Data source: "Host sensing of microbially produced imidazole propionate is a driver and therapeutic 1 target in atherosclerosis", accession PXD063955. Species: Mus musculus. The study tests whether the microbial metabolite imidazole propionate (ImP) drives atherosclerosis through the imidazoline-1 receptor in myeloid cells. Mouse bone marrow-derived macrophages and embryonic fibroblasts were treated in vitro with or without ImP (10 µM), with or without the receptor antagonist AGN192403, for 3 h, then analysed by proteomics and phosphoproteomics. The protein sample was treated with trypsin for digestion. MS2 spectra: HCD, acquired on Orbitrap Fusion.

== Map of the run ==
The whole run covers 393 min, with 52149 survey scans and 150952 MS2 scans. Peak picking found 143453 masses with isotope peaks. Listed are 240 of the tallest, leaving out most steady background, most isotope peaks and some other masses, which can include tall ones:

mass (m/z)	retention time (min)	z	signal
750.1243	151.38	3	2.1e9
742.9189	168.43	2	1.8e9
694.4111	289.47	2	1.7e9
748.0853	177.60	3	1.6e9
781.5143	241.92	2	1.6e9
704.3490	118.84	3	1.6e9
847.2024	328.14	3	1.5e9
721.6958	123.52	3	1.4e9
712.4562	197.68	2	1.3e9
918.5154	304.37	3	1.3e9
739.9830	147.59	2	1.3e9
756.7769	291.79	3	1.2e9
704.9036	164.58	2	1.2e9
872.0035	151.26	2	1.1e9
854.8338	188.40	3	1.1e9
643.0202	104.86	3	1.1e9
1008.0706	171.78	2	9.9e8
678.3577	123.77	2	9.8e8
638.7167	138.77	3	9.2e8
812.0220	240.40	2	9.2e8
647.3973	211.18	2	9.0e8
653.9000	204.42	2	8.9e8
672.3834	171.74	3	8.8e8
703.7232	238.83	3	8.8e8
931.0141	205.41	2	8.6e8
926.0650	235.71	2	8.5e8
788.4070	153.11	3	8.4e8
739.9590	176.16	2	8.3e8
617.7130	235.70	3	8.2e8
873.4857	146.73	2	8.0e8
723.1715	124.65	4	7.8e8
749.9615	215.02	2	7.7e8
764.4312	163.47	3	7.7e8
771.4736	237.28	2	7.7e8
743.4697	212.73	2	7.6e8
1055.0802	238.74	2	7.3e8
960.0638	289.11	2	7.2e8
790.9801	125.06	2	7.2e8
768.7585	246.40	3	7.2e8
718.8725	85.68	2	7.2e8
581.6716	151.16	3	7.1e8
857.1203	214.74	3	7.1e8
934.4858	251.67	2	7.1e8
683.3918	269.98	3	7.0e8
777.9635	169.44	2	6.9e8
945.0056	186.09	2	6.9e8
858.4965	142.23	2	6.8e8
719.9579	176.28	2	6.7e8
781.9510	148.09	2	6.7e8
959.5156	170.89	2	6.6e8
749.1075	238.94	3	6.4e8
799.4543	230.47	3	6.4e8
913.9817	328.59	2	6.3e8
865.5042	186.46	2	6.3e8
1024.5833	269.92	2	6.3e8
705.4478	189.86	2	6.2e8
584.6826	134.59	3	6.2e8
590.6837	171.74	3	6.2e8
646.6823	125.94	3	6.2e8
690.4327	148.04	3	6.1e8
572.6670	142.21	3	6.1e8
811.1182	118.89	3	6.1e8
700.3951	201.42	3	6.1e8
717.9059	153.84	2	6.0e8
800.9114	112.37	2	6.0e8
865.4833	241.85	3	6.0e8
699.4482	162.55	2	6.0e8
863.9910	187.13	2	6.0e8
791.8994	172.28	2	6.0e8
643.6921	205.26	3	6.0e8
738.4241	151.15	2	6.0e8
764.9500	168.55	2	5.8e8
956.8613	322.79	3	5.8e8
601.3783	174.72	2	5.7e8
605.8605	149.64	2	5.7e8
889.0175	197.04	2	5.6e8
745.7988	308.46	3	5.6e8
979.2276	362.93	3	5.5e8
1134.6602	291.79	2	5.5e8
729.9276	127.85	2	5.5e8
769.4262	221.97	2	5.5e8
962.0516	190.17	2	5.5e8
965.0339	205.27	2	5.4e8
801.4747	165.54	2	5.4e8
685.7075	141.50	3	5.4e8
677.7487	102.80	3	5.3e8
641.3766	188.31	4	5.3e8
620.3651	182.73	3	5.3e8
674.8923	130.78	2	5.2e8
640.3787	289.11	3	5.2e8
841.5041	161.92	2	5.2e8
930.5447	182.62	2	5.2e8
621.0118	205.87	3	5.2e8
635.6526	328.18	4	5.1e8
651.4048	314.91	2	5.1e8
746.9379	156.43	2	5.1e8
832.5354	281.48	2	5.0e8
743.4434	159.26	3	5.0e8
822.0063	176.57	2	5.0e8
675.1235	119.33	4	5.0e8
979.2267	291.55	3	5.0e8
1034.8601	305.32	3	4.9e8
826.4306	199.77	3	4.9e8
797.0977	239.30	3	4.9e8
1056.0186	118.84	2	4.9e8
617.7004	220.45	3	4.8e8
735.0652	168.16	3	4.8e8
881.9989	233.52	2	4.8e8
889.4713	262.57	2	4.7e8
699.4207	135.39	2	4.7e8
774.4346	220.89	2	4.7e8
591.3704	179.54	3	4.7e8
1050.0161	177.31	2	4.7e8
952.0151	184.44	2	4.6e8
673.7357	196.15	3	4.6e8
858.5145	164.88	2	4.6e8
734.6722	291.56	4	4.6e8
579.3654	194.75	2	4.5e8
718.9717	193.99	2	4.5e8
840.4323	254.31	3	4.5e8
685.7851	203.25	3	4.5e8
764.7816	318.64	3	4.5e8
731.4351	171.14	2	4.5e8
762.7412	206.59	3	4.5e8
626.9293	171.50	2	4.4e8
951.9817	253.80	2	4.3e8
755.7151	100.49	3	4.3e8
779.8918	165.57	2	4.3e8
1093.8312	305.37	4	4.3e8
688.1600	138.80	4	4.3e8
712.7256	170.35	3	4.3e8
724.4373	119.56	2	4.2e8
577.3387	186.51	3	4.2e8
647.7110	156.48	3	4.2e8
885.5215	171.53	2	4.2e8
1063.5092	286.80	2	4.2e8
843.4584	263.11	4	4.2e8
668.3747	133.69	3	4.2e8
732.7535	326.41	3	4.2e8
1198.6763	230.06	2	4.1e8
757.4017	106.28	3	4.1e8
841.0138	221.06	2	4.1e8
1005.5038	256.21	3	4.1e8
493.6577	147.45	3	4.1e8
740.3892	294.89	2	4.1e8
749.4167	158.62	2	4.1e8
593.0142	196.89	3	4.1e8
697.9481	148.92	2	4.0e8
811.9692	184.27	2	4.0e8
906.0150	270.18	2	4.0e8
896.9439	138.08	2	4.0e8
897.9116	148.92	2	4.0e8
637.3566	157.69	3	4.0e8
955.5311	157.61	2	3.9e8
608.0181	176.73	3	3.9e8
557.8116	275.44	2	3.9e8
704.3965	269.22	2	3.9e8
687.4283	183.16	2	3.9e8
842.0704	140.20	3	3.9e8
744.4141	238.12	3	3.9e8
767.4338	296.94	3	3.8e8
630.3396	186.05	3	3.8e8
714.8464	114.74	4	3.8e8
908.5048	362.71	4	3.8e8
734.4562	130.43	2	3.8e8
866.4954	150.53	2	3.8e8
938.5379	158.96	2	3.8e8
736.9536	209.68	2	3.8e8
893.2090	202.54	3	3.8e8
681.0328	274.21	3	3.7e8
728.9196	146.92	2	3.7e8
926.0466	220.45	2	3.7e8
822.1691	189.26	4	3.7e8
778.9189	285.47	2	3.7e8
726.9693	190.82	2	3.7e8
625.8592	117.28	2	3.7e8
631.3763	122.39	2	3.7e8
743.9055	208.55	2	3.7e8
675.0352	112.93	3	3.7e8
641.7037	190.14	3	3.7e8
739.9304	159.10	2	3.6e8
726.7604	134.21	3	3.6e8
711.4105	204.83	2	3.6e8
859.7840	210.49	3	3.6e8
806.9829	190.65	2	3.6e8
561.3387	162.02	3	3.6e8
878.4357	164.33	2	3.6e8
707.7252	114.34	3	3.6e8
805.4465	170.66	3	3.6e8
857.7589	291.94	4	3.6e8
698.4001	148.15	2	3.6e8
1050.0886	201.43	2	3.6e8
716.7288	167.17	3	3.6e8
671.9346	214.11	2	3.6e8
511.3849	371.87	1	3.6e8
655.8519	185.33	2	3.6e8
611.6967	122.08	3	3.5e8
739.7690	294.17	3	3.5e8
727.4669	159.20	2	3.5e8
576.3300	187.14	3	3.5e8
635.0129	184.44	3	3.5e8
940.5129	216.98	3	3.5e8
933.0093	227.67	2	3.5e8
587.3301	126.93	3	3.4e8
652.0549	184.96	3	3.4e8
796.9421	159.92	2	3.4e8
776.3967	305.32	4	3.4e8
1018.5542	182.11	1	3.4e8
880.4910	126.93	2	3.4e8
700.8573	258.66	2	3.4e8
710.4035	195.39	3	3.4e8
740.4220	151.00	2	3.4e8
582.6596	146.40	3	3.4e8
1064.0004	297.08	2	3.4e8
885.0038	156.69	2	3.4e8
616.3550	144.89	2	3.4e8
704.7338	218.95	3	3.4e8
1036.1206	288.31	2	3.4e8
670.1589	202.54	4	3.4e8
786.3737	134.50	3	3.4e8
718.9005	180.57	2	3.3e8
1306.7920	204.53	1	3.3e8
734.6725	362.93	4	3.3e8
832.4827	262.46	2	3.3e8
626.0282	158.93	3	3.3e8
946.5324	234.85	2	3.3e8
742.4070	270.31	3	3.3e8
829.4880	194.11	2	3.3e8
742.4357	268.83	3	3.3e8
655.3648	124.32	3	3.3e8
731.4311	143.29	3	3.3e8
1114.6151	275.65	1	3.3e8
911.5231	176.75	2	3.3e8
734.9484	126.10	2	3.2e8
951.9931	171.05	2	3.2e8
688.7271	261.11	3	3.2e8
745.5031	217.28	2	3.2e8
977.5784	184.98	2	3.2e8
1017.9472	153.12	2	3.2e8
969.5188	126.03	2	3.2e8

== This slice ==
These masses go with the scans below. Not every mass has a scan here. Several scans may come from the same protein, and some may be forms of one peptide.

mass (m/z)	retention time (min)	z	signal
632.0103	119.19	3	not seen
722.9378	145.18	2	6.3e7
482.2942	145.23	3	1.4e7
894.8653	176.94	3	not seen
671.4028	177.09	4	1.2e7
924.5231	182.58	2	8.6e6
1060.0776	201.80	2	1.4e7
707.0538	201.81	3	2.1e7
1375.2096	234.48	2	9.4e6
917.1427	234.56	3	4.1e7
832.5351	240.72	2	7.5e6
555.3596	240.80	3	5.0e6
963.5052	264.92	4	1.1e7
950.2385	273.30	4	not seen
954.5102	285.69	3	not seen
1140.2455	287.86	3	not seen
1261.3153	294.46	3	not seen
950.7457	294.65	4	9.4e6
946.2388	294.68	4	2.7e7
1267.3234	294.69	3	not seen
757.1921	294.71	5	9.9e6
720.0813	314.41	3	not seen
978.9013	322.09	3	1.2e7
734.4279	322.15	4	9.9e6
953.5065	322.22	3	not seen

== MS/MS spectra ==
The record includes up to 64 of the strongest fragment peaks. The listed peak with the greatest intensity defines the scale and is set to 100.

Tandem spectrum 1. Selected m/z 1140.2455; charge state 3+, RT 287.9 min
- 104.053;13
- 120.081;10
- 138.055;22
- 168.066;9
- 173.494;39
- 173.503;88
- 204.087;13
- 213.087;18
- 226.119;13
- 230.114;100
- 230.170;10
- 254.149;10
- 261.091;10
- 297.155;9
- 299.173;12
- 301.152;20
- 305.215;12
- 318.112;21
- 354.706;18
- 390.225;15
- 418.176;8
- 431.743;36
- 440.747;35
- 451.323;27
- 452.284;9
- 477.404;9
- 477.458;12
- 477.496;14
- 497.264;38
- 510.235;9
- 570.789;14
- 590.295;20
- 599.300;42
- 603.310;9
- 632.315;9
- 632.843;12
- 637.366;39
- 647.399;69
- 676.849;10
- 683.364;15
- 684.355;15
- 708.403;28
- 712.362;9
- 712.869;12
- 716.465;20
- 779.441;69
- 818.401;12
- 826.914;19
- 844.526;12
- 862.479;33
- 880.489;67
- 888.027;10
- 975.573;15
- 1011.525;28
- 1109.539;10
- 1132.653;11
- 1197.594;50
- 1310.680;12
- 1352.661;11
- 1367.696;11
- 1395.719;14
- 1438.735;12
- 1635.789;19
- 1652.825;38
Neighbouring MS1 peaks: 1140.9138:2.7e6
Peaks accounted for:
104.053 → immonium M
120.081 → immonium F
213.087 → y2-NH3
226.119 → internal APG
230.114 → y2
261.091 → internal ME
297.155 → internal APGA
299.173 → internal GIGA
301.152 → y3
305.215 → whole tag
318.112 → internal MEG
452.284 → b1
637.366 → b3
683.364 → internal PPAFNR
708.403 → b4
779.441 → b5
818.401 → y16-NH3++
826.914 → y16++
862.479 → b6-H2O
880.489 → b6
1011.525 → b7
1109.539 → y11-NH3
1197.594 → b9
1310.680 → b10
1367.696 → b11
1438.735 → b12
1635.789 → y16-NH3
1652.825 → y16
Peptide candidates:
1. [TMTpro]-FGQAATMEGIGAIGGTPPAFNRPAPGAEFAPN: probable, 90%
Protein: Non-POU domain-containing octamer-binding protein (Nono, Q99K48)

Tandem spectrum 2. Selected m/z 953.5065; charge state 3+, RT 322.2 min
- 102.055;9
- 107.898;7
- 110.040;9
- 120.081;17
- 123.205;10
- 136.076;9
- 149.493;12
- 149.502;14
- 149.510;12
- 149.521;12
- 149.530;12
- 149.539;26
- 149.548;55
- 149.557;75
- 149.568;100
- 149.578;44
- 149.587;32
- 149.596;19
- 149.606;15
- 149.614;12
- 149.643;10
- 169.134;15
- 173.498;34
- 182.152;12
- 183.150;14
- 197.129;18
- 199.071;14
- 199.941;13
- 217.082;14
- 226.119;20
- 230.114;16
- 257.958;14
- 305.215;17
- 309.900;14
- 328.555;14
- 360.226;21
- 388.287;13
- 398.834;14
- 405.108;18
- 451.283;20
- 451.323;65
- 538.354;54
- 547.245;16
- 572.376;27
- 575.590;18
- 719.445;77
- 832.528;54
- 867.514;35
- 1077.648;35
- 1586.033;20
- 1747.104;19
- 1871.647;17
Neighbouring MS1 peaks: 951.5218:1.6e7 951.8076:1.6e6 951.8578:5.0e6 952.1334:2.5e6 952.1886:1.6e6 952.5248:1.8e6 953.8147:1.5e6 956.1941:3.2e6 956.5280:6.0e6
Peaks accounted for:
102.055 → immonium E
120.081 → immonium F
305.215 → whole tag
405.108 → internal C[Carbamidomethyl]ED
451.323 → y1
538.354 → y2
572.376 → b3
719.445 → b4
832.528 → b5
867.514 → y5
1077.648 → y7
Peptide candidates:
1. [TMTpro]-GPLFLC[Carbamidomethyl]EDSELESPLSELSK[TMTpro]: probable, 90%
Protein: Sorting nexin-19 (Snx19, Q6P4T1)

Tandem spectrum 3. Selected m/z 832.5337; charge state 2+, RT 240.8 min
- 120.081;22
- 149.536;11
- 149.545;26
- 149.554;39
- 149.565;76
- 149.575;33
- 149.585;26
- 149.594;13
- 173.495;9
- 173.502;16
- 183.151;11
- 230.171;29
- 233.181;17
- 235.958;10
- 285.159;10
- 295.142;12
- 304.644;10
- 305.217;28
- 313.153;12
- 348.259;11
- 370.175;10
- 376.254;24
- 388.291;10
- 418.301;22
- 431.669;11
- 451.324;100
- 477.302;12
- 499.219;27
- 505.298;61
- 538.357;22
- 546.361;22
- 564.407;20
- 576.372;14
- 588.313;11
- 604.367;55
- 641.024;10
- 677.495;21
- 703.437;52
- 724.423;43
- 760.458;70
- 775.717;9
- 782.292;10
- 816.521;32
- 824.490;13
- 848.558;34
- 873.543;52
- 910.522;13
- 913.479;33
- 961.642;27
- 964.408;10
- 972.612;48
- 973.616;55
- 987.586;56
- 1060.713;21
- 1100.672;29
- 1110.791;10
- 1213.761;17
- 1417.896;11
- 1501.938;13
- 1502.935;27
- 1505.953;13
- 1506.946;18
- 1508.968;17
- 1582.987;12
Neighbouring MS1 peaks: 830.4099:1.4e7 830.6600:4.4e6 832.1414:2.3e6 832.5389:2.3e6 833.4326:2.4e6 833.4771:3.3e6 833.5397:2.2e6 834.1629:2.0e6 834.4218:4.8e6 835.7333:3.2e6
Peaks accounted for:
285.159 → internal LGN
305.217 → whole tag
348.259 → a1
376.254 → b1
451.324 → y1
477.302 → a2
505.298 → b2
564.407 → y2
576.372 → a3
604.367 → b3
677.495 → y3
703.437 → b4
816.521 → b5
848.558 → y5
873.543 → b6
961.642 → y6
987.586 → b7
1060.713 → y7
1100.672 → b8
1213.761 → b9
Peptide candidates:
1. [TMTpro]-AEVVLGNIIK[TMTpro]: secure, 99%
Protein: Voltage-gated potassium channel subunit beta-2 (Kcnab2, P62482)

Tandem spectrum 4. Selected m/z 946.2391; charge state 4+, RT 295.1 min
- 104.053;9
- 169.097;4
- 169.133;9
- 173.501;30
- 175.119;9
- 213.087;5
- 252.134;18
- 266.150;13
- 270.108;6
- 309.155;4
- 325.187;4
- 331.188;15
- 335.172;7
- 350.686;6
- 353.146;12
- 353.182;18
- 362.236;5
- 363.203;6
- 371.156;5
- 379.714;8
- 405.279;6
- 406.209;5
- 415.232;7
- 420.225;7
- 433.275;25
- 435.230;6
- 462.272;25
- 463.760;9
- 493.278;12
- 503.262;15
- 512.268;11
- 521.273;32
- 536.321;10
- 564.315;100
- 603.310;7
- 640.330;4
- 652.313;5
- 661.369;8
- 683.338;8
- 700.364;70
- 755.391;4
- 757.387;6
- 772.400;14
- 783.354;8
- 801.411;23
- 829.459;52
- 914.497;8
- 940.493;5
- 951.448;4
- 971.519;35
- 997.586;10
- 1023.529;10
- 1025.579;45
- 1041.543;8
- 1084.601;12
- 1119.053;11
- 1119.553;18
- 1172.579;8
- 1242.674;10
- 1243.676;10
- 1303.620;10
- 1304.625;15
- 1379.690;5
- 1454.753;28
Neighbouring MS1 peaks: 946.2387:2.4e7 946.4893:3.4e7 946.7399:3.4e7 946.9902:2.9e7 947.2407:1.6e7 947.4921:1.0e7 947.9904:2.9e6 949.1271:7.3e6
Peaks accounted for:
104.053 → immonium M
169.097 → internal PA
175.119 → y1
213.087 → internal PD
252.134 → internal PPG
266.150 → internal PPA
270.108 → internal PDG
350.686 → y6++
353.182 → internal PPGT
362.236 → b1
363.203 → internal PPAP
371.156 → internal PDGT
405.279 → a2
420.225 → internal PAPPG
433.275 → b2
462.272 → internal PPAPV
521.273 → internal PPGTPA
536.321 → a3
564.315 → b3
603.310 → y5
661.369 → b4
683.338 → y6-NH3
700.364 → y6
801.411 → y7
829.459 → b6
914.497 → y8
971.519 → y9
997.586 → a8
1025.579 → b8
1084.601 → y10
1119.053 → y22++
1119.553 → y22++ iso1
1242.674 → y12
1243.676 → y12 iso1
1454.753 → y14
Peptide candidates:
1. [TMTpro]-GAMPPAPVPPGTPAPPGPATMMPDGTLGLTPPTTER: probable, 90%
Protein: Non-POU domain-containing octamer-binding protein (Nono, Q99K48)

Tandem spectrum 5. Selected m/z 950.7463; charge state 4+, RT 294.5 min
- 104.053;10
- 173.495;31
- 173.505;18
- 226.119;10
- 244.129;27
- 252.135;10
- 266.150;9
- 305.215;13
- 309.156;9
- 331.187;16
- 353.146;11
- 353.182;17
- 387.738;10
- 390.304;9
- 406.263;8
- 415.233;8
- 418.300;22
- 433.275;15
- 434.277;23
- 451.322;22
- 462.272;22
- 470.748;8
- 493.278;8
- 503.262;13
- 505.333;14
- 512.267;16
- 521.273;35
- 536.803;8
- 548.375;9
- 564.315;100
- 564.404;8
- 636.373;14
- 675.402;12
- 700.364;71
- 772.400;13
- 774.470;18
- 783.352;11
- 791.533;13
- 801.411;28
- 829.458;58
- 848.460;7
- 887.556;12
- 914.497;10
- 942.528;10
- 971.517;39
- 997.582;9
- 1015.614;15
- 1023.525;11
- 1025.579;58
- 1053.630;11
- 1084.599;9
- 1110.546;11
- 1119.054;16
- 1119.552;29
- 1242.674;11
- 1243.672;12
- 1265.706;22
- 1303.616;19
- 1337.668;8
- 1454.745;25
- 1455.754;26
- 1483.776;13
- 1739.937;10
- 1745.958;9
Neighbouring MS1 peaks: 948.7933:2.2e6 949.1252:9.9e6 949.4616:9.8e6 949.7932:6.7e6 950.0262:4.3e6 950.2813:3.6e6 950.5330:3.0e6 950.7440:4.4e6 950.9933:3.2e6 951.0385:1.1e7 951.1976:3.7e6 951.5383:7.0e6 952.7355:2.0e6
Peaks accounted for:
104.053 → immonium M
226.119 → internal GPA
252.135 → internal PPG
266.150 → internal PPA
305.215 → whole tag
433.275 → b2
462.272 → internal PPAPV
521.273 → internal PPGPAT
564.315 → b3
700.364 → y6
801.411 → y7
829.458 → b6
914.497 → y8
971.517 → y9
997.582 → a8
1025.579 → b8
1084.599 → y10
1110.546 → y22-NH3++
1119.054 → y22++
1119.552 → y22++ iso1
1242.674 → y12
1243.672 → y12 iso1
1454.745 → y14
1455.754 → y14 iso1
Peptide candidates:
1. [TMTpro]-GAMPPAPVPP[Oxidation]GTPAPPGPATMMPDGTLGLTPPTTER via the M+2 peak: uncertain, 55%
2. [TMTpro]-GAMPPAPVPPGTPAPPGPATMM[Oxidation]PDGTLGLTPPTTER via the M+2 peak: outside chance, 10%
3. [TMTpro]-GAMPPAPVPPGTPAPP[Oxidation]GPATMMPDGTLGLTPPTTER via the M+2 peak: outside chance, 10%
4. [TMTpro]-GAMPPAPVPPGTPAPPGPATM[Oxidation]MPDGTLGLTPPTTER via the M+2 peak: outside chance, 10%
The doubt is over which residue is modified.
Protein: Non-POU domain-containing octamer-binding protein (Nono, Q99K48), if the peptide is right

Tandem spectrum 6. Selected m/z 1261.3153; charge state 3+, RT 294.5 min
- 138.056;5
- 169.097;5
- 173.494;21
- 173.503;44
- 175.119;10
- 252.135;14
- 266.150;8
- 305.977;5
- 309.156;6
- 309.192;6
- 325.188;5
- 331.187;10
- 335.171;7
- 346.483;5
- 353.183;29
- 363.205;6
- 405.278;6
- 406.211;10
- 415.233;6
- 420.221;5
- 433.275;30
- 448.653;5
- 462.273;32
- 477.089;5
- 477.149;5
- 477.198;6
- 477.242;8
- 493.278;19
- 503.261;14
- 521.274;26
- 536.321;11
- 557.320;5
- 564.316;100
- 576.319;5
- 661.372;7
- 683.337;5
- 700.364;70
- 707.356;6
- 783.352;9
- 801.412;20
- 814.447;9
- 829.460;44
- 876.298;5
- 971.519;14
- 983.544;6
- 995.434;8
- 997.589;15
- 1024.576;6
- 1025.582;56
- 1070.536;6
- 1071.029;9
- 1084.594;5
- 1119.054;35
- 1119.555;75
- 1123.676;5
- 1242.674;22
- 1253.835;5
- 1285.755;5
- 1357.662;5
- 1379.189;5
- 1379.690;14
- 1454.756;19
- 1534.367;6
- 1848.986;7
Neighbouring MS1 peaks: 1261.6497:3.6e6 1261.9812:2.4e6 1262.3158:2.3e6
Same neutral mass as scan 4, in a different charge state. Recurring here: scan 4's y1, y6, y7, y9, y10, y12, y14 and y22++.
Peaks accounted for:
169.097 → internal PA
175.119 → y1
252.135 → internal PPG
266.150 → internal PPA
353.183 → internal PPGT
363.205 → internal PPAP
405.278 → a2
433.275 → b2
462.273 → internal PPAPV
521.274 → internal PPGTPA
536.321 → a3
564.316 → b3
661.372 → b4
683.337 → y6-NH3
700.364 → y6
801.412 → y7
829.460 → b6
971.519 → y9
997.589 → a8
1025.582 → b8
1070.536 → y21++
1071.029 → y21++ iso1
1084.594 → y10
1119.054 → y22++
1119.555 → y22++ iso1
1242.674 → y12
1379.189 → y28++
1379.690 → y28++ iso1
1454.756 → y14
Peptide candidates:
1. [TMTpro]-GAMPPAPVPPGTPAPPGPATMMPDGTLGLTPPTTER: probable, 90%
Protein: Non-POU domain-containing octamer-binding protein (Nono, Q99K48)

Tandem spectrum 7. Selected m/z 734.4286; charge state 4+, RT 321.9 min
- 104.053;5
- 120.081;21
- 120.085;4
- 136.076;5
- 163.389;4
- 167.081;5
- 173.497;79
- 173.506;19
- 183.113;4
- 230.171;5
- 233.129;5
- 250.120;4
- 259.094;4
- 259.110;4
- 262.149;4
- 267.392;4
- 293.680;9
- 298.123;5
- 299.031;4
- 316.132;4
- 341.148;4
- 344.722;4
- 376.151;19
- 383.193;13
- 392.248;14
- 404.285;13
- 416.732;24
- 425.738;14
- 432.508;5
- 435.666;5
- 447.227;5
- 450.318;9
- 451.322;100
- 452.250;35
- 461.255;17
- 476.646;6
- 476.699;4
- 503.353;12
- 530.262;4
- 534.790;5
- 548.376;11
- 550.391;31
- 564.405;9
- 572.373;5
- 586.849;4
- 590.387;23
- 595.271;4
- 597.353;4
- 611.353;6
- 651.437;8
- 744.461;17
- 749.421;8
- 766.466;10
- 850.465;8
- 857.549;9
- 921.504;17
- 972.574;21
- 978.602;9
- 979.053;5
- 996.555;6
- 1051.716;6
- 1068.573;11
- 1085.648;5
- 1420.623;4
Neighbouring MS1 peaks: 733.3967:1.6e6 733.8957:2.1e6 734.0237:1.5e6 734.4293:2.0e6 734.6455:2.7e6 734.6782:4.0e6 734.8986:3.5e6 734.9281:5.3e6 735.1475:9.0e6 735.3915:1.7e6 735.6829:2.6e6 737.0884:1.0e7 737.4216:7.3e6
Peaks accounted for:
104.053 → immonium M
298.123 → internal PSM-H2O
316.132 → internal PSM
383.193 → internal PGID
404.285 → b1
451.322 → y1
503.353 → b2
550.391 → y2
572.373 → b3-H2O
590.387 → b3
744.461 → b5
857.549 → b6
972.574 → b7
978.602 → y6
1085.648 → b8
Peptide candidates:
1. [TMTpro]-VVSPGIDLSGLTLQSNAPSMLVK[TMTpro]: probable, 90%
Protein: Mothers against decapentaplegic homolog 4 (Smad4, P97471)
Further peaks fit a co-eluting peptide: [TMTpro]-SPPYTAFLGNLPYDVTEDSIK[TMTpro]/4 at m/z 734.65, with y2 564.405, y3 651.437, b4 749.421, y4 766.466, b5 850.465, b6 921.504, y6 996.555, b7 1068.573

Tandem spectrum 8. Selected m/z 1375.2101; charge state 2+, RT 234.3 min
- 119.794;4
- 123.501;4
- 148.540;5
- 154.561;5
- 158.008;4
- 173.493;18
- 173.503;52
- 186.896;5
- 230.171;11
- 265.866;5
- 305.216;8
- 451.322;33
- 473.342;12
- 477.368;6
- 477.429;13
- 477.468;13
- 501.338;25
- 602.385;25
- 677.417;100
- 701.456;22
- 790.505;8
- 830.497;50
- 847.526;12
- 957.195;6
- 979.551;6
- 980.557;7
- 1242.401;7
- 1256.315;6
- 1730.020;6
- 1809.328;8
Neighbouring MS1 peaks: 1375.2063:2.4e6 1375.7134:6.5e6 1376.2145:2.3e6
Peaks accounted for:
305.216 → whole tag
451.322 → y1
473.342 → a2
501.338 → b2
602.385 → b3
677.417 → y3
701.456 → b4
790.505 → y4
830.497 → b5
847.526 → y5
Peptide candidates:
1. [TMTpro]-PVTVEPMDQLDDEEGLPEK[TMTpro]: probable, 90%
Protein: Non-POU domain-containing octamer-binding protein (Nono, Q99K48)

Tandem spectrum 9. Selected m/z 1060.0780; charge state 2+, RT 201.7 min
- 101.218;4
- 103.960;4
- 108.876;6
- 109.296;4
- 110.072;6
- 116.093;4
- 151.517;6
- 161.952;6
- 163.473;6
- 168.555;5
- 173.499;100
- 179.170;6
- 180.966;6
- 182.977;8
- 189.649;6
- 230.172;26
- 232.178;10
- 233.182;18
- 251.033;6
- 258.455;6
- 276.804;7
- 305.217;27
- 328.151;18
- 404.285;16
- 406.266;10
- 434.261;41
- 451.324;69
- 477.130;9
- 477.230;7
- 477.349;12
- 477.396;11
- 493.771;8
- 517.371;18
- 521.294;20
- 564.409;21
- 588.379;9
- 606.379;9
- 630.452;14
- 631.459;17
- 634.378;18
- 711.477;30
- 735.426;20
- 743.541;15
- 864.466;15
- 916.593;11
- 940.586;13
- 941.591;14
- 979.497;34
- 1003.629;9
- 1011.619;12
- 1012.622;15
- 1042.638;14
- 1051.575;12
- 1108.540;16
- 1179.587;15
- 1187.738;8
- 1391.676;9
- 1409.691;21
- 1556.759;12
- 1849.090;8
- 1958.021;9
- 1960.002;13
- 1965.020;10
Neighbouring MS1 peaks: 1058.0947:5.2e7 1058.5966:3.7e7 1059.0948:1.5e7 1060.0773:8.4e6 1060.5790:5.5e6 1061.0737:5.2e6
Peaks accounted for:
305.217 → whole tag
406.266 → a1
434.261 → b1
451.324 → y1
521.294 → b2
564.409 → y2
606.379 → a3
634.378 → b3
711.477 → y3
735.426 → b4
864.466 → b5
940.586 → y5
941.591 → y5 iso1
979.497 → b6
1011.619 → y6
1012.622 → y6 iso1
1051.575 → precursor-NH3++
1108.540 → b7
1179.587 → b8
Peptide candidates:
1. [TMTpro]-ESLTEDEATQFLK[TMTpro]: secure, 99%
Protein: Death-associated protein kinase 3 (Dapk3, O54784)

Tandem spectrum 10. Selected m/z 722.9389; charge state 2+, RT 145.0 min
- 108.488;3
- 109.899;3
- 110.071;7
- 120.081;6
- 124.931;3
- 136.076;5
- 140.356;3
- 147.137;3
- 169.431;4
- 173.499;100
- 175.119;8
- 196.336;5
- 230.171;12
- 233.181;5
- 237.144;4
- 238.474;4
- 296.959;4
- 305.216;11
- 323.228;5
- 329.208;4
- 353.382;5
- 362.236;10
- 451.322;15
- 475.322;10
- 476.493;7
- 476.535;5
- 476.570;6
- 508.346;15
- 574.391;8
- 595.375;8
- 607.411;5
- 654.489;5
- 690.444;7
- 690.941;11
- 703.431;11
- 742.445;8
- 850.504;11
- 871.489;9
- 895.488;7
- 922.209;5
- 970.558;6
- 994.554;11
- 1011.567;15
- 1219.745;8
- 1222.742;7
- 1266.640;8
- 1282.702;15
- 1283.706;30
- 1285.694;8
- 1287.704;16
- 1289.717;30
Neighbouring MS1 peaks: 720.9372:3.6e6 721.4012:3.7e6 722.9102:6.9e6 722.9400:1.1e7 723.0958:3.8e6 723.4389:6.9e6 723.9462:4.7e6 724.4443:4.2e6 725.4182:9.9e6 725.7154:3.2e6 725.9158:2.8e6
Peaks accounted for:
120.081 → immonium F
305.216 → whole tag
362.236 → b1
451.322 → y1
475.322 → b2
508.346 → y2
574.391 → b3
595.375 → y3
703.431 → b4
742.445 → y4
850.504 → b5
871.489 → y5
970.558 → y6
994.554 → b7
Peptide candidates:
1. [TMTpro]-GIVEFSGK[TMTpro]: secure, 99%
Protein: Non-POU domain-containing octamer-binding protein (Nono, Q99K48)

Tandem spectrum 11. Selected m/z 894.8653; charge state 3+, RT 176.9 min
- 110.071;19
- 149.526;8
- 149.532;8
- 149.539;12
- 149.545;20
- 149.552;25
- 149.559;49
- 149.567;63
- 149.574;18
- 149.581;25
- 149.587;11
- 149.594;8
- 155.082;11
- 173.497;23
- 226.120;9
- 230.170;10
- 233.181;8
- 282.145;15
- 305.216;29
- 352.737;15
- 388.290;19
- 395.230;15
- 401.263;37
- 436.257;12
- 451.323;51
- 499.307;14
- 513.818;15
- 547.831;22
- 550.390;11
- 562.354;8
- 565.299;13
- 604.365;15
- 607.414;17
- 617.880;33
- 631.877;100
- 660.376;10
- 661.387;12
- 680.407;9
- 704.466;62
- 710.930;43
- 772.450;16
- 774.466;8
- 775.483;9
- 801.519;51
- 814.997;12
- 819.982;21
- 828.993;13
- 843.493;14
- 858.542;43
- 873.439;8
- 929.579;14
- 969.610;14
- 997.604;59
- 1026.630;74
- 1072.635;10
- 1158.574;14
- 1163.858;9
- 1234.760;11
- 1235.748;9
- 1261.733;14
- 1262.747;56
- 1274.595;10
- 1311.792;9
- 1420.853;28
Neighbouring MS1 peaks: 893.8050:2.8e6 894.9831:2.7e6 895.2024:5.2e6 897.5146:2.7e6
Peaks accounted for:
155.082 → internal GP
226.120 → internal PAG
282.145 → internal PPS
305.216 → whole tag
352.737 → y4++
395.230 → internal PPSL
401.263 → y5++
436.257 → b1
451.323 → y1
499.307 → b3++
513.818 → y8++
547.831 → b4++
550.390 → y2
562.354 → internal EK[TMTpro]
565.299 → b2
607.414 → y3
631.877 → b6++
680.407 → b7++
704.466 → y4
710.930 → y12++
772.450 → b9++
801.519 → y5
819.982 → b10-H2O++
828.993 → b10++
858.542 → y6
929.579 → y7
969.610 → a3
997.604 → b3
1026.630 → y8
1234.760 → a6
1262.747 → b6
1420.853 → y12
Peptide candidates:
1. [TMTpro]-MEK[TMTpro]PPAPPSLPAGPPGVK[TMTpro]: secure, 99%
Protein: Splicing factor 3A subunit 2 (Sf3a2, G3UVU2)

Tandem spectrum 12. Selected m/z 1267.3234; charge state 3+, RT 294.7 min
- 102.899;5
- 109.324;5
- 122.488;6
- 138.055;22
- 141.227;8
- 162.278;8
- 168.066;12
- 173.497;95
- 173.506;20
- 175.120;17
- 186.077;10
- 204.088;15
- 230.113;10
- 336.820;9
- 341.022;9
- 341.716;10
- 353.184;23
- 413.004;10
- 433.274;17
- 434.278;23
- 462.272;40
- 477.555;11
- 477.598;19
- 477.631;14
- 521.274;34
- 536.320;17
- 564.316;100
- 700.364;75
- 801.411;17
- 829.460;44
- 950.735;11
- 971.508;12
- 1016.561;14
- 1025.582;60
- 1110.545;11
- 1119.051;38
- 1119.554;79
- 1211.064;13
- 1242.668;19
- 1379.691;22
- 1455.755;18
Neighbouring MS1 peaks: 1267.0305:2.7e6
Peaks accounted for:
175.120 → y1
433.274 → b2
462.272 → internal PPAPV
521.274 → internal PPGPAT
536.320 → a3
564.316 → b3
700.364 → y6
801.411 → y7
829.460 → b6
971.508 → y9
1025.582 → b8
1110.545 → y22-NH3++
1119.051 → y22++
1119.554 → y22++ iso1
1242.668 → y12
Peptide candidates:
1. [TMTpro]-GAMPPAPVPP[Oxidation]GTPAPPGPATMMPDGTLGLTPPTTER via the M+2 peak: uncertain, 60%
2. [TMTpro]-GAMPPAPVPPGTPAPPGPATMM[Oxidation]PDGTLGLTPPTTER via the M+2 peak: outside chance, 5%
3. [TMTpro]-GAMPPAPVPPGTPAPPGPATM[Oxidation]MPDGTLGLTPPTTER via the M+2 peak: outside chance, 5%
4. [TMTpro]-GAMPPAPVPPGTPAPP[Oxidation]GPATMMPDGTLGLTPPTTER via the M+2 peak: outside chance, 5%
The doubt is over which residue is modified.
Protein: Non-POU domain-containing octamer-binding protein (Nono, Q99K48), if the peptide is right

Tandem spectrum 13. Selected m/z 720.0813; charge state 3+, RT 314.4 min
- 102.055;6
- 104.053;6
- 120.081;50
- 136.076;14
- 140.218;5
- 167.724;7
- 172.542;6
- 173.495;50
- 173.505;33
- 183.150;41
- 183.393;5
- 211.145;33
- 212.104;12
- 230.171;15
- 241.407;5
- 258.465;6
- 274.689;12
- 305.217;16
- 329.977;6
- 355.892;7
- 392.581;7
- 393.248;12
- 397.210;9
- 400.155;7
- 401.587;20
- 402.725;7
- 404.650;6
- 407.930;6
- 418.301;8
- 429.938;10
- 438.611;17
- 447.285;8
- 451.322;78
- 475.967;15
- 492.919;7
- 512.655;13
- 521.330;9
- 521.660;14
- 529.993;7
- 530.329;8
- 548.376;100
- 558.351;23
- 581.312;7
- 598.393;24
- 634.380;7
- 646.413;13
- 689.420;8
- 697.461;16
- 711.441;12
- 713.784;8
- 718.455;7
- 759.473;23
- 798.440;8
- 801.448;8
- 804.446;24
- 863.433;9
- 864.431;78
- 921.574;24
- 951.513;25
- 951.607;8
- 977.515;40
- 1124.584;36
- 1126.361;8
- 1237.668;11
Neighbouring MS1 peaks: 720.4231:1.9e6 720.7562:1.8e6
Peaks accounted for:
102.055 → immonium E
120.081 → immonium F
136.076 → immonium Y
183.150 → internal IP-CO
211.145 → internal IP
274.689 → y2++
305.217 → whole tag
451.322 → y1
548.376 → y2
634.380 → b3
711.441 → y3
864.431 → b5
921.574 → y5
977.515 → b6
1124.584 → b7
1237.668 → b8
Peptide candidates:
1. [TMTpro]-SIEDDIFIPLYPK[TMTpro]: secure, 99%
Protein: Intron Large complex component GCFC2 (Gcfc2, Q8BKT3)

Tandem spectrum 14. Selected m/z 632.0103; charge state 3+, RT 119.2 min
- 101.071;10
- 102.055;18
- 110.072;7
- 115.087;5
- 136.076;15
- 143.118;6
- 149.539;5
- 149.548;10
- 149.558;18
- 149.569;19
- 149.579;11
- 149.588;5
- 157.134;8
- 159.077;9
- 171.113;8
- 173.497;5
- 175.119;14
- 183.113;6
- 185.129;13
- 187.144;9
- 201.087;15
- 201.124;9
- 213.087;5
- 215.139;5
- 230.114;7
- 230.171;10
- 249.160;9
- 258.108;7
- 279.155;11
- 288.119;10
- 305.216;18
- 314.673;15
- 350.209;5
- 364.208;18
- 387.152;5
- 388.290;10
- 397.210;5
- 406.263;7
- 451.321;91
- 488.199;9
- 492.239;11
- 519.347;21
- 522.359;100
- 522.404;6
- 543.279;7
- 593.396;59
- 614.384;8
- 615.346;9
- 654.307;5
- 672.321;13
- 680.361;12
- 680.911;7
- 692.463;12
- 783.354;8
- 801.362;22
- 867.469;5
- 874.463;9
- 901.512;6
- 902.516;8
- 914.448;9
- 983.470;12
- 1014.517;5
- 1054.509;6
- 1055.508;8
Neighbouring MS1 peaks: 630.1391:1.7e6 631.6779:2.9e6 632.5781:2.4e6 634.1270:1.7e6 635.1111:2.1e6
Peaks accounted for: none made
Peptide candidates: unknown

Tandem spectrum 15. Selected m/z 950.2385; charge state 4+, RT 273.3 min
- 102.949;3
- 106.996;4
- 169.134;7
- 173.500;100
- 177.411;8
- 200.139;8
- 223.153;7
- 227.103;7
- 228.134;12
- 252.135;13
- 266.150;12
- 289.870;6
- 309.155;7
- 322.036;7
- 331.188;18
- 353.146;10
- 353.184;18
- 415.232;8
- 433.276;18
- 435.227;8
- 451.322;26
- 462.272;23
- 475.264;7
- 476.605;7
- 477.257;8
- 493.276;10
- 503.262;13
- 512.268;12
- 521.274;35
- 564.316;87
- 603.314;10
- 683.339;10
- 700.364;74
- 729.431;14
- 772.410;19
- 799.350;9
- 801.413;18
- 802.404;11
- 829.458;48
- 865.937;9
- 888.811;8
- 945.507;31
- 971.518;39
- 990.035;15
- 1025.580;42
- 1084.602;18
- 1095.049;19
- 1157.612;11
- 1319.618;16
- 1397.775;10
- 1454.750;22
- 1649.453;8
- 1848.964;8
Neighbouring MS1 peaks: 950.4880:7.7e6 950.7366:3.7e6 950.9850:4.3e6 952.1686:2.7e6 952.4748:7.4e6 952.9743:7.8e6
Peaks accounted for:
252.135 → internal PPG
266.150 → internal PPA
353.184 → internal PPGT
433.276 → b2
462.272 → internal PPAPV
477.257 → y9-H2O++
521.274 → internal PPGTPA
564.316 → b3
603.314 → y5
683.339 → y6-NH3
700.364 → y6
801.413 → y7
829.458 → b6
971.518 → y9
1025.580 → b8
1084.602 → y10
1454.750 → y14
Peptide candidates:
1. [TMTpro]-GAMPPAPVPPGTPAPPGPATMM[Oxidation]PDGTLGLTPPTTER: uncertain, 50%
2. [TMTpro]-GAMPPAPVPPGTPAPPGPATM[Oxidation]MPDGTLGLTPPTTER: uncertain, 40%
The doubt is over which residue is modified.
Protein: Non-POU domain-containing octamer-binding protein (Nono, Q99K48)

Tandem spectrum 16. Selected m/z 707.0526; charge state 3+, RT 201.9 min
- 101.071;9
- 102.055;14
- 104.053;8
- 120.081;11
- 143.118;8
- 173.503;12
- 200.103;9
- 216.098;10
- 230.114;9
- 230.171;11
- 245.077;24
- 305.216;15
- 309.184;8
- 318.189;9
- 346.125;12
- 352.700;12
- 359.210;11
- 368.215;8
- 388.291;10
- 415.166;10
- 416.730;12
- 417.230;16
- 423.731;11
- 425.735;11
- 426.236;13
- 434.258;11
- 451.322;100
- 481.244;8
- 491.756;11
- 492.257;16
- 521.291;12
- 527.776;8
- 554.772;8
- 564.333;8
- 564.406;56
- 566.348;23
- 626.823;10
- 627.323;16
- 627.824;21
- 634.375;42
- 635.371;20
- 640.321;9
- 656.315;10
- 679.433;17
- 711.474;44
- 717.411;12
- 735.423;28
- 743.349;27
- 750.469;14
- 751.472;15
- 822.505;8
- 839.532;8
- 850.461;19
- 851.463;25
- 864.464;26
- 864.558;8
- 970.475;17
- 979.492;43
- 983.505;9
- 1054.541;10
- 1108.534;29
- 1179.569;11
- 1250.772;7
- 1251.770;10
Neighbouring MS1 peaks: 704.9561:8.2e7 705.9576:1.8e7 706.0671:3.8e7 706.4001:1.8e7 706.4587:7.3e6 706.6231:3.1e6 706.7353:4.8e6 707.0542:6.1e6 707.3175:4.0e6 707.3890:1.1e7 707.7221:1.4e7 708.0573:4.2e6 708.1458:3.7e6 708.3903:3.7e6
The same neutral mass as scan 9, in a different charge state and at about the same time. Shared peaks include that scan's b4, b5, b6, b7, b8, y1, y2 and y3.
Peaks accounted for:
101.071 → immonium Q
102.055 → immonium E
120.081 → immonium F
230.114 → internal TQ
245.077 → internal ED
305.216 → whole tag
346.125 → internal TED
434.258 → b1
451.322 → y1
521.291 → b2
564.406 → y2
634.375 → b3
711.474 → y3
717.411 → b4-H2O
735.423 → b4
822.505 → y4-NH3
839.532 → y4
864.464 → b5
979.492 → b6
1108.534 → b7
1179.569 → b8
Peptide candidates:
1. [TMTpro]-ESLTEDEATQFLK[TMTpro]: secure, 99%
Protein: Death-associated protein kinase 3 (Dapk3, O54784)

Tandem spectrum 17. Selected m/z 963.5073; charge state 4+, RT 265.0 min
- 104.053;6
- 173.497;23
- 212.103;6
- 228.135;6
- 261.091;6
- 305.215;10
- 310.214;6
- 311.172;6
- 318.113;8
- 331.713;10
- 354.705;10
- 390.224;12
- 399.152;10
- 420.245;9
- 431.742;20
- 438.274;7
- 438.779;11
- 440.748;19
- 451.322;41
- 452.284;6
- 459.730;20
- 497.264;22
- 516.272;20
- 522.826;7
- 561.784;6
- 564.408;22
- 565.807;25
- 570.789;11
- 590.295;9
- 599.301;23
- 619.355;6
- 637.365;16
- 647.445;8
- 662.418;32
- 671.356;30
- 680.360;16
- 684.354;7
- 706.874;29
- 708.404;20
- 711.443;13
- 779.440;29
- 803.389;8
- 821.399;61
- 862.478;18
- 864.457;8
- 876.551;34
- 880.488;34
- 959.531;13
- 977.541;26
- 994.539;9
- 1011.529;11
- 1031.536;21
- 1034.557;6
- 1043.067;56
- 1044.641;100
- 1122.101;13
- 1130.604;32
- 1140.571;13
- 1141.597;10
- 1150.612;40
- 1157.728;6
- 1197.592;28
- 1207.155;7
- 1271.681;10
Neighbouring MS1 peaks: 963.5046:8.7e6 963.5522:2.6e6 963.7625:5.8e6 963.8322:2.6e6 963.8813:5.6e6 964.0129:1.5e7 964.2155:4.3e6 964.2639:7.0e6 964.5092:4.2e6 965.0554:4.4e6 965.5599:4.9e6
Compared with scan 1, the neutral mass is about 432.29 Da heavier. The peaks in common include that scan's b1, b3, b4, b5, b6, b7 and b9. Shifted by that mass, divided by the ion's charge: scan 1's y16++ to 1043.067 (y17++ here).
Peaks accounted for:
104.053 → immonium M
228.135 → internal GIG
305.215 → whole tag
318.113 → internal MEG
331.713 → y3++
451.322 → y1
452.284 → b1
619.355 → b3-H2O
637.365 → b3
662.418 → y3
708.404 → b4
779.440 → b5
862.478 → b6-H2O
880.488 → b6
994.539 → y16++
1011.529 → b7
1034.557 → y17-NH3++
1043.067 → y17++
1122.101 → y19++
1140.571 → b8
1141.597 → y20-H2O++
1150.612 → y20++
1197.592 → b9
1207.155 → y21++
Peptide candidates:
1. [TMTpro]-FGQAATMEGIGAIGGTPPAFNRPAPGAEFAPNK[TMTpro]: probable, 90%
Protein: Non-POU domain-containing octamer-binding protein (Nono, Q99K48)

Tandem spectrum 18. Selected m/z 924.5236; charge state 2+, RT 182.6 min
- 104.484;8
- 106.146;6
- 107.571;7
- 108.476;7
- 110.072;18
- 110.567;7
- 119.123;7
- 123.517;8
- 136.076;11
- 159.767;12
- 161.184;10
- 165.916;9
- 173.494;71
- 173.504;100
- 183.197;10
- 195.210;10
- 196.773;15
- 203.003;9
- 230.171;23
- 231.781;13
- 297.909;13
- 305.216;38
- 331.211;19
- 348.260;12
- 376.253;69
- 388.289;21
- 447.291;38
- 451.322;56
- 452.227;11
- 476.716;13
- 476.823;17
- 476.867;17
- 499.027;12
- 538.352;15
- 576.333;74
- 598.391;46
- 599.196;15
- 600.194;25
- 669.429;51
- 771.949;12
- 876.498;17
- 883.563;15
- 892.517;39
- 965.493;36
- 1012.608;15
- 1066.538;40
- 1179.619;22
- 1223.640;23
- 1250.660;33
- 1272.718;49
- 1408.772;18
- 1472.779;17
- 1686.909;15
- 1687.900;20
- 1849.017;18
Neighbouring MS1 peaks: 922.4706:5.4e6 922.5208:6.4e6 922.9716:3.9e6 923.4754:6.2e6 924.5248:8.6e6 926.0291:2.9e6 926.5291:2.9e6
Peaks accounted for:
136.076 → immonium Y
305.216 → whole tag
348.260 → a1
376.253 → b1
447.291 → b2
451.322 → y1
576.333 → b3
598.391 → y2
669.429 → y3
883.563 → y5
965.493 → b6
1012.608 → y6
1066.538 → b7
1179.619 → b8
1250.660 → b9
1272.718 → y8
Peptide candidates:
1. [TMTpro]-AAEPYETIAFK[TMTpro]: secure, 99%
Protein: Splicing factor 3A subunit 2 (Sf3a2, G3UVU2)

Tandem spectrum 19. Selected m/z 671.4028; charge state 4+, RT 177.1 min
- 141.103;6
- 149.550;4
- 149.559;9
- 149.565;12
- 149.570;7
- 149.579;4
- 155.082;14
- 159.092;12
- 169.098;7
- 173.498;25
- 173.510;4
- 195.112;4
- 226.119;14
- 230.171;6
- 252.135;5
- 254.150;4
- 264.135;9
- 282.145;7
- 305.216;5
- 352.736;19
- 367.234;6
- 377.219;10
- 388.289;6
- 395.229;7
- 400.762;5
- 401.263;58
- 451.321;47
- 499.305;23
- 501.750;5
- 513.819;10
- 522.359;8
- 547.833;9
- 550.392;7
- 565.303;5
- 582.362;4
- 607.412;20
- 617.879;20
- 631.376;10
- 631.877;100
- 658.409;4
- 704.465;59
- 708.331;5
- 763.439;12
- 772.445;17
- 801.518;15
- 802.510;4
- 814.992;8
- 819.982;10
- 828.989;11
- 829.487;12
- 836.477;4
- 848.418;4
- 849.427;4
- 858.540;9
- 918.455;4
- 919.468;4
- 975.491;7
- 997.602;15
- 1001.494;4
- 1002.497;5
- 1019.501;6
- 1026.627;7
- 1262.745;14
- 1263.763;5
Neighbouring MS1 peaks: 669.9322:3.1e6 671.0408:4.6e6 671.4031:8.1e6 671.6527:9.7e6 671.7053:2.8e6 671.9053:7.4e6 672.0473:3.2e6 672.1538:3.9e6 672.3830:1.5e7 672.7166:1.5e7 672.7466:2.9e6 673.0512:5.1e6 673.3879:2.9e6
Same neutral mass as scan 11, at another charge and at about the same time. Recurring here: that scan's y3, y4, y4++, y5, y5++, y6, y8 and y8++.
Peaks accounted for:
141.103 → internal PA-CO
155.082 → internal GP
169.098 → internal PA
195.112 → internal PP
226.119 → internal PAG
252.135 → internal GPP
254.150 → internal PGV
264.135 → internal PPS-H2O
282.145 → internal PPS
305.216 → whole tag
352.736 → y4++
395.229 → internal PPSL
401.263 → y5++
451.321 → y1
499.305 → b3++
513.819 → y8++
547.833 → b4++
550.392 → y2
565.303 → b2
607.412 → y3
631.877 → b6++
704.465 → y4
763.439 → b9-H2O++
772.445 → b9++
801.518 → y5
819.982 → b10-H2O++
828.989 → b10++
829.487 → b10++ iso1
858.540 → y6
997.602 → b3
1026.627 → y8
1262.745 → b6
Peptide candidates:
1. [TMTpro]-MEK[TMTpro]PPAPPSLPAGPPGVK[TMTpro]: secure, 99%
Protein: Splicing factor 3A subunit 2 (Sf3a2, G3UVU2)

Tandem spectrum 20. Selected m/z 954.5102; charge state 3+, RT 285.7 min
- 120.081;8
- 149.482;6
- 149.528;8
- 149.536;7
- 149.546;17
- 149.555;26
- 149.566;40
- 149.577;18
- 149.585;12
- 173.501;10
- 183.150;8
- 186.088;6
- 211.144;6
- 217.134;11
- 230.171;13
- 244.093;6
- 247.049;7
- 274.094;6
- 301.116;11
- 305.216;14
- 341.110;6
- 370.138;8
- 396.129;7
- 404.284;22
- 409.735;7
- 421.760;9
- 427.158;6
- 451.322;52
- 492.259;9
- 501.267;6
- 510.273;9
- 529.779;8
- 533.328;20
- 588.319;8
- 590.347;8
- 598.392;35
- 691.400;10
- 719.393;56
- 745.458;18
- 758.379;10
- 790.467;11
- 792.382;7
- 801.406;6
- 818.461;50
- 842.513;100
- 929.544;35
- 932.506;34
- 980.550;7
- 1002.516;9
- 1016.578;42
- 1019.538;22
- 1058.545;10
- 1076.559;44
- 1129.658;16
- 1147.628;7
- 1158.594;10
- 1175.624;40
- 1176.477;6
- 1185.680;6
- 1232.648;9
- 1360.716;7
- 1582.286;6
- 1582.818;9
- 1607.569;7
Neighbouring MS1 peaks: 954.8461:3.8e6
Peaks accounted for:
120.081 → immonium F
186.088 → internal GQ
244.093 → internal QD
301.116 → internal GQD
305.216 → whole tag
404.284 → b1
421.760 → y4++
451.322 → y1
533.328 → b2
590.347 → b3
598.392 → y2
691.400 → a4
719.393 → b4
745.458 → y3
790.467 → a5
818.461 → b5
842.513 → y4
929.544 → y5
932.506 → b6
1002.516 → b7-NH3
1016.578 → y6
1019.538 → b7
1058.545 → b8-H2O
1076.559 → b8
1129.658 → y7
1147.628 → a9
1158.594 → b9-NH3
1175.624 → b9
1232.648 → b10
1360.716 → b11
Peptide candidates:
1. [TMTpro]-VEGEVNSGVGQDGSLLSSPFFK[TMTpro]: secure, 99%
Protein: Predicted gene, 58354 (Gm58354, A0AAQ4VMW9)

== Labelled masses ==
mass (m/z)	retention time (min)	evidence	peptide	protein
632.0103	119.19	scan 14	unassigned	-
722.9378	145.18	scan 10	[TMTpro]-GIVEFSGK[TMTpro]	Nono
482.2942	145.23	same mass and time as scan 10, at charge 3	[TMTpro]-GIVEFSGK[TMTpro]	Nono
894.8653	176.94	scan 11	[TMTpro]-MEK[TMTpro]PPAPPSLPAGPPGVK[TMTpro]	Sf3a2
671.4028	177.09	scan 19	[TMTpro]-MEK[TMTpro]PPAPPSLPAGPPGVK[TMTpro]	Sf3a2
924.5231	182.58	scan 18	[TMTpro]-AAEPYETIAFK[TMTpro]	Sf3a2
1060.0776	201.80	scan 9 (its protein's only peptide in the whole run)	[TMTpro]-ESLTEDEATQFLK[TMTpro]	Dapk3 (rests on one peptide)
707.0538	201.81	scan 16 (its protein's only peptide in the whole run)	[TMTpro]-ESLTEDEATQFLK[TMTpro]	Dapk3 (rests on one peptide)
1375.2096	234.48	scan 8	[TMTpro]-PVTVEPMDQLDDEEGLPEK[TMTpro]	Nono
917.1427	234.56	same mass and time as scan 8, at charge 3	[TMTpro]-PVTVEPMDQLDDEEGLPEK[TMTpro]	Nono
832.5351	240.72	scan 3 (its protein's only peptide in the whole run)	[TMTpro]-AEVVLGNIIK[TMTpro]	Kcnab2 (rests on one peptide)
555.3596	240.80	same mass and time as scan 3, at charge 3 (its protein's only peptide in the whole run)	[TMTpro]-AEVVLGNIIK[TMTpro]	Kcnab2 (rests on one peptide)
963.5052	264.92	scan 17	[TMTpro]-FGQAATMEGIGAIGGTPPAFNRPAPGAEFAPNK[TMTpro]	Nono
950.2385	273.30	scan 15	[TMTpro]-GAMPPAPVPPGTPAPPGPATMM[Oxidation]PDGTLGLTPPTTER (site uncertain)	Nono
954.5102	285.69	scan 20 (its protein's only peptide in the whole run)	[TMTpro]-VEGEVNSGVGQDGSLLSSPFFK[TMTpro]	Predicted gene, 58354 (A0AAQ4VMW9) (rests on one peptide)
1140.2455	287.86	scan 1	[TMTpro]-FGQAATMEGIGAIGGTPPAFNRPAPGAEFAPN	Nono
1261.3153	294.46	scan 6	[TMTpro]-GAMPPAPVPPGTPAPPGPATMMPDGTLGLTPPTTER	Nono
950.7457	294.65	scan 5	[TMTpro]-GAMPPAPVPP[Oxidation]GTPAPPGPATMMPDGTLGLTPPTTER via the M+2 peak (uncertain)	Nono, if the peptide is right
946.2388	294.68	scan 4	[TMTpro]-GAMPPAPVPPGTPAPPGPATMMPDGTLGLTPPTTER	Nono
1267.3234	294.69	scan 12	[TMTpro]-GAMPPAPVPP[Oxidation]GTPAPPGPATMMPDGTLGLTPPTTER via the M+2 peak (uncertain)	Nono, if the peptide is right
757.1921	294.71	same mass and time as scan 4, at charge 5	[TMTpro]-GAMPPAPVPPGTPAPPGPATMMPDGTLGLTPPTTER	Nono
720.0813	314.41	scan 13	[TMTpro]-SIEDDIFIPLYPK[TMTpro]	Gcfc2
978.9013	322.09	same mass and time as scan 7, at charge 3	[TMTpro]-VVSPGIDLSGLTLQSNAPSMLVK[TMTpro]	Smad4
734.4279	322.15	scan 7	[TMTpro]-VVSPGIDLSGLTLQSNAPSMLVK[TMTpro]	Smad4
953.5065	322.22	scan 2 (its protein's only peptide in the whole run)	[TMTpro]-GPLFLC[Carbamidomethyl]EDSELESPLSELSK[TMTpro]	Snx19 (rests on one peptide)

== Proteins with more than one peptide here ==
- Scans 1, 4, 6, 8, 10, 15 and 17: 5 peptides of Non-POU domain-containing octamer-binding protein (Nono, Q99K48). These scans cover residues 193-200, 223-241 and 401-469 of its 473 residues. Scans 5 and 12 may belong here too.
- Scans 11, 18 and 19: 2 peptides of Splicing factor 3A subunit 2 (Sf3a2, G3UVU2). These scans cover residues 172-182 and 214-231 of its 485 residues.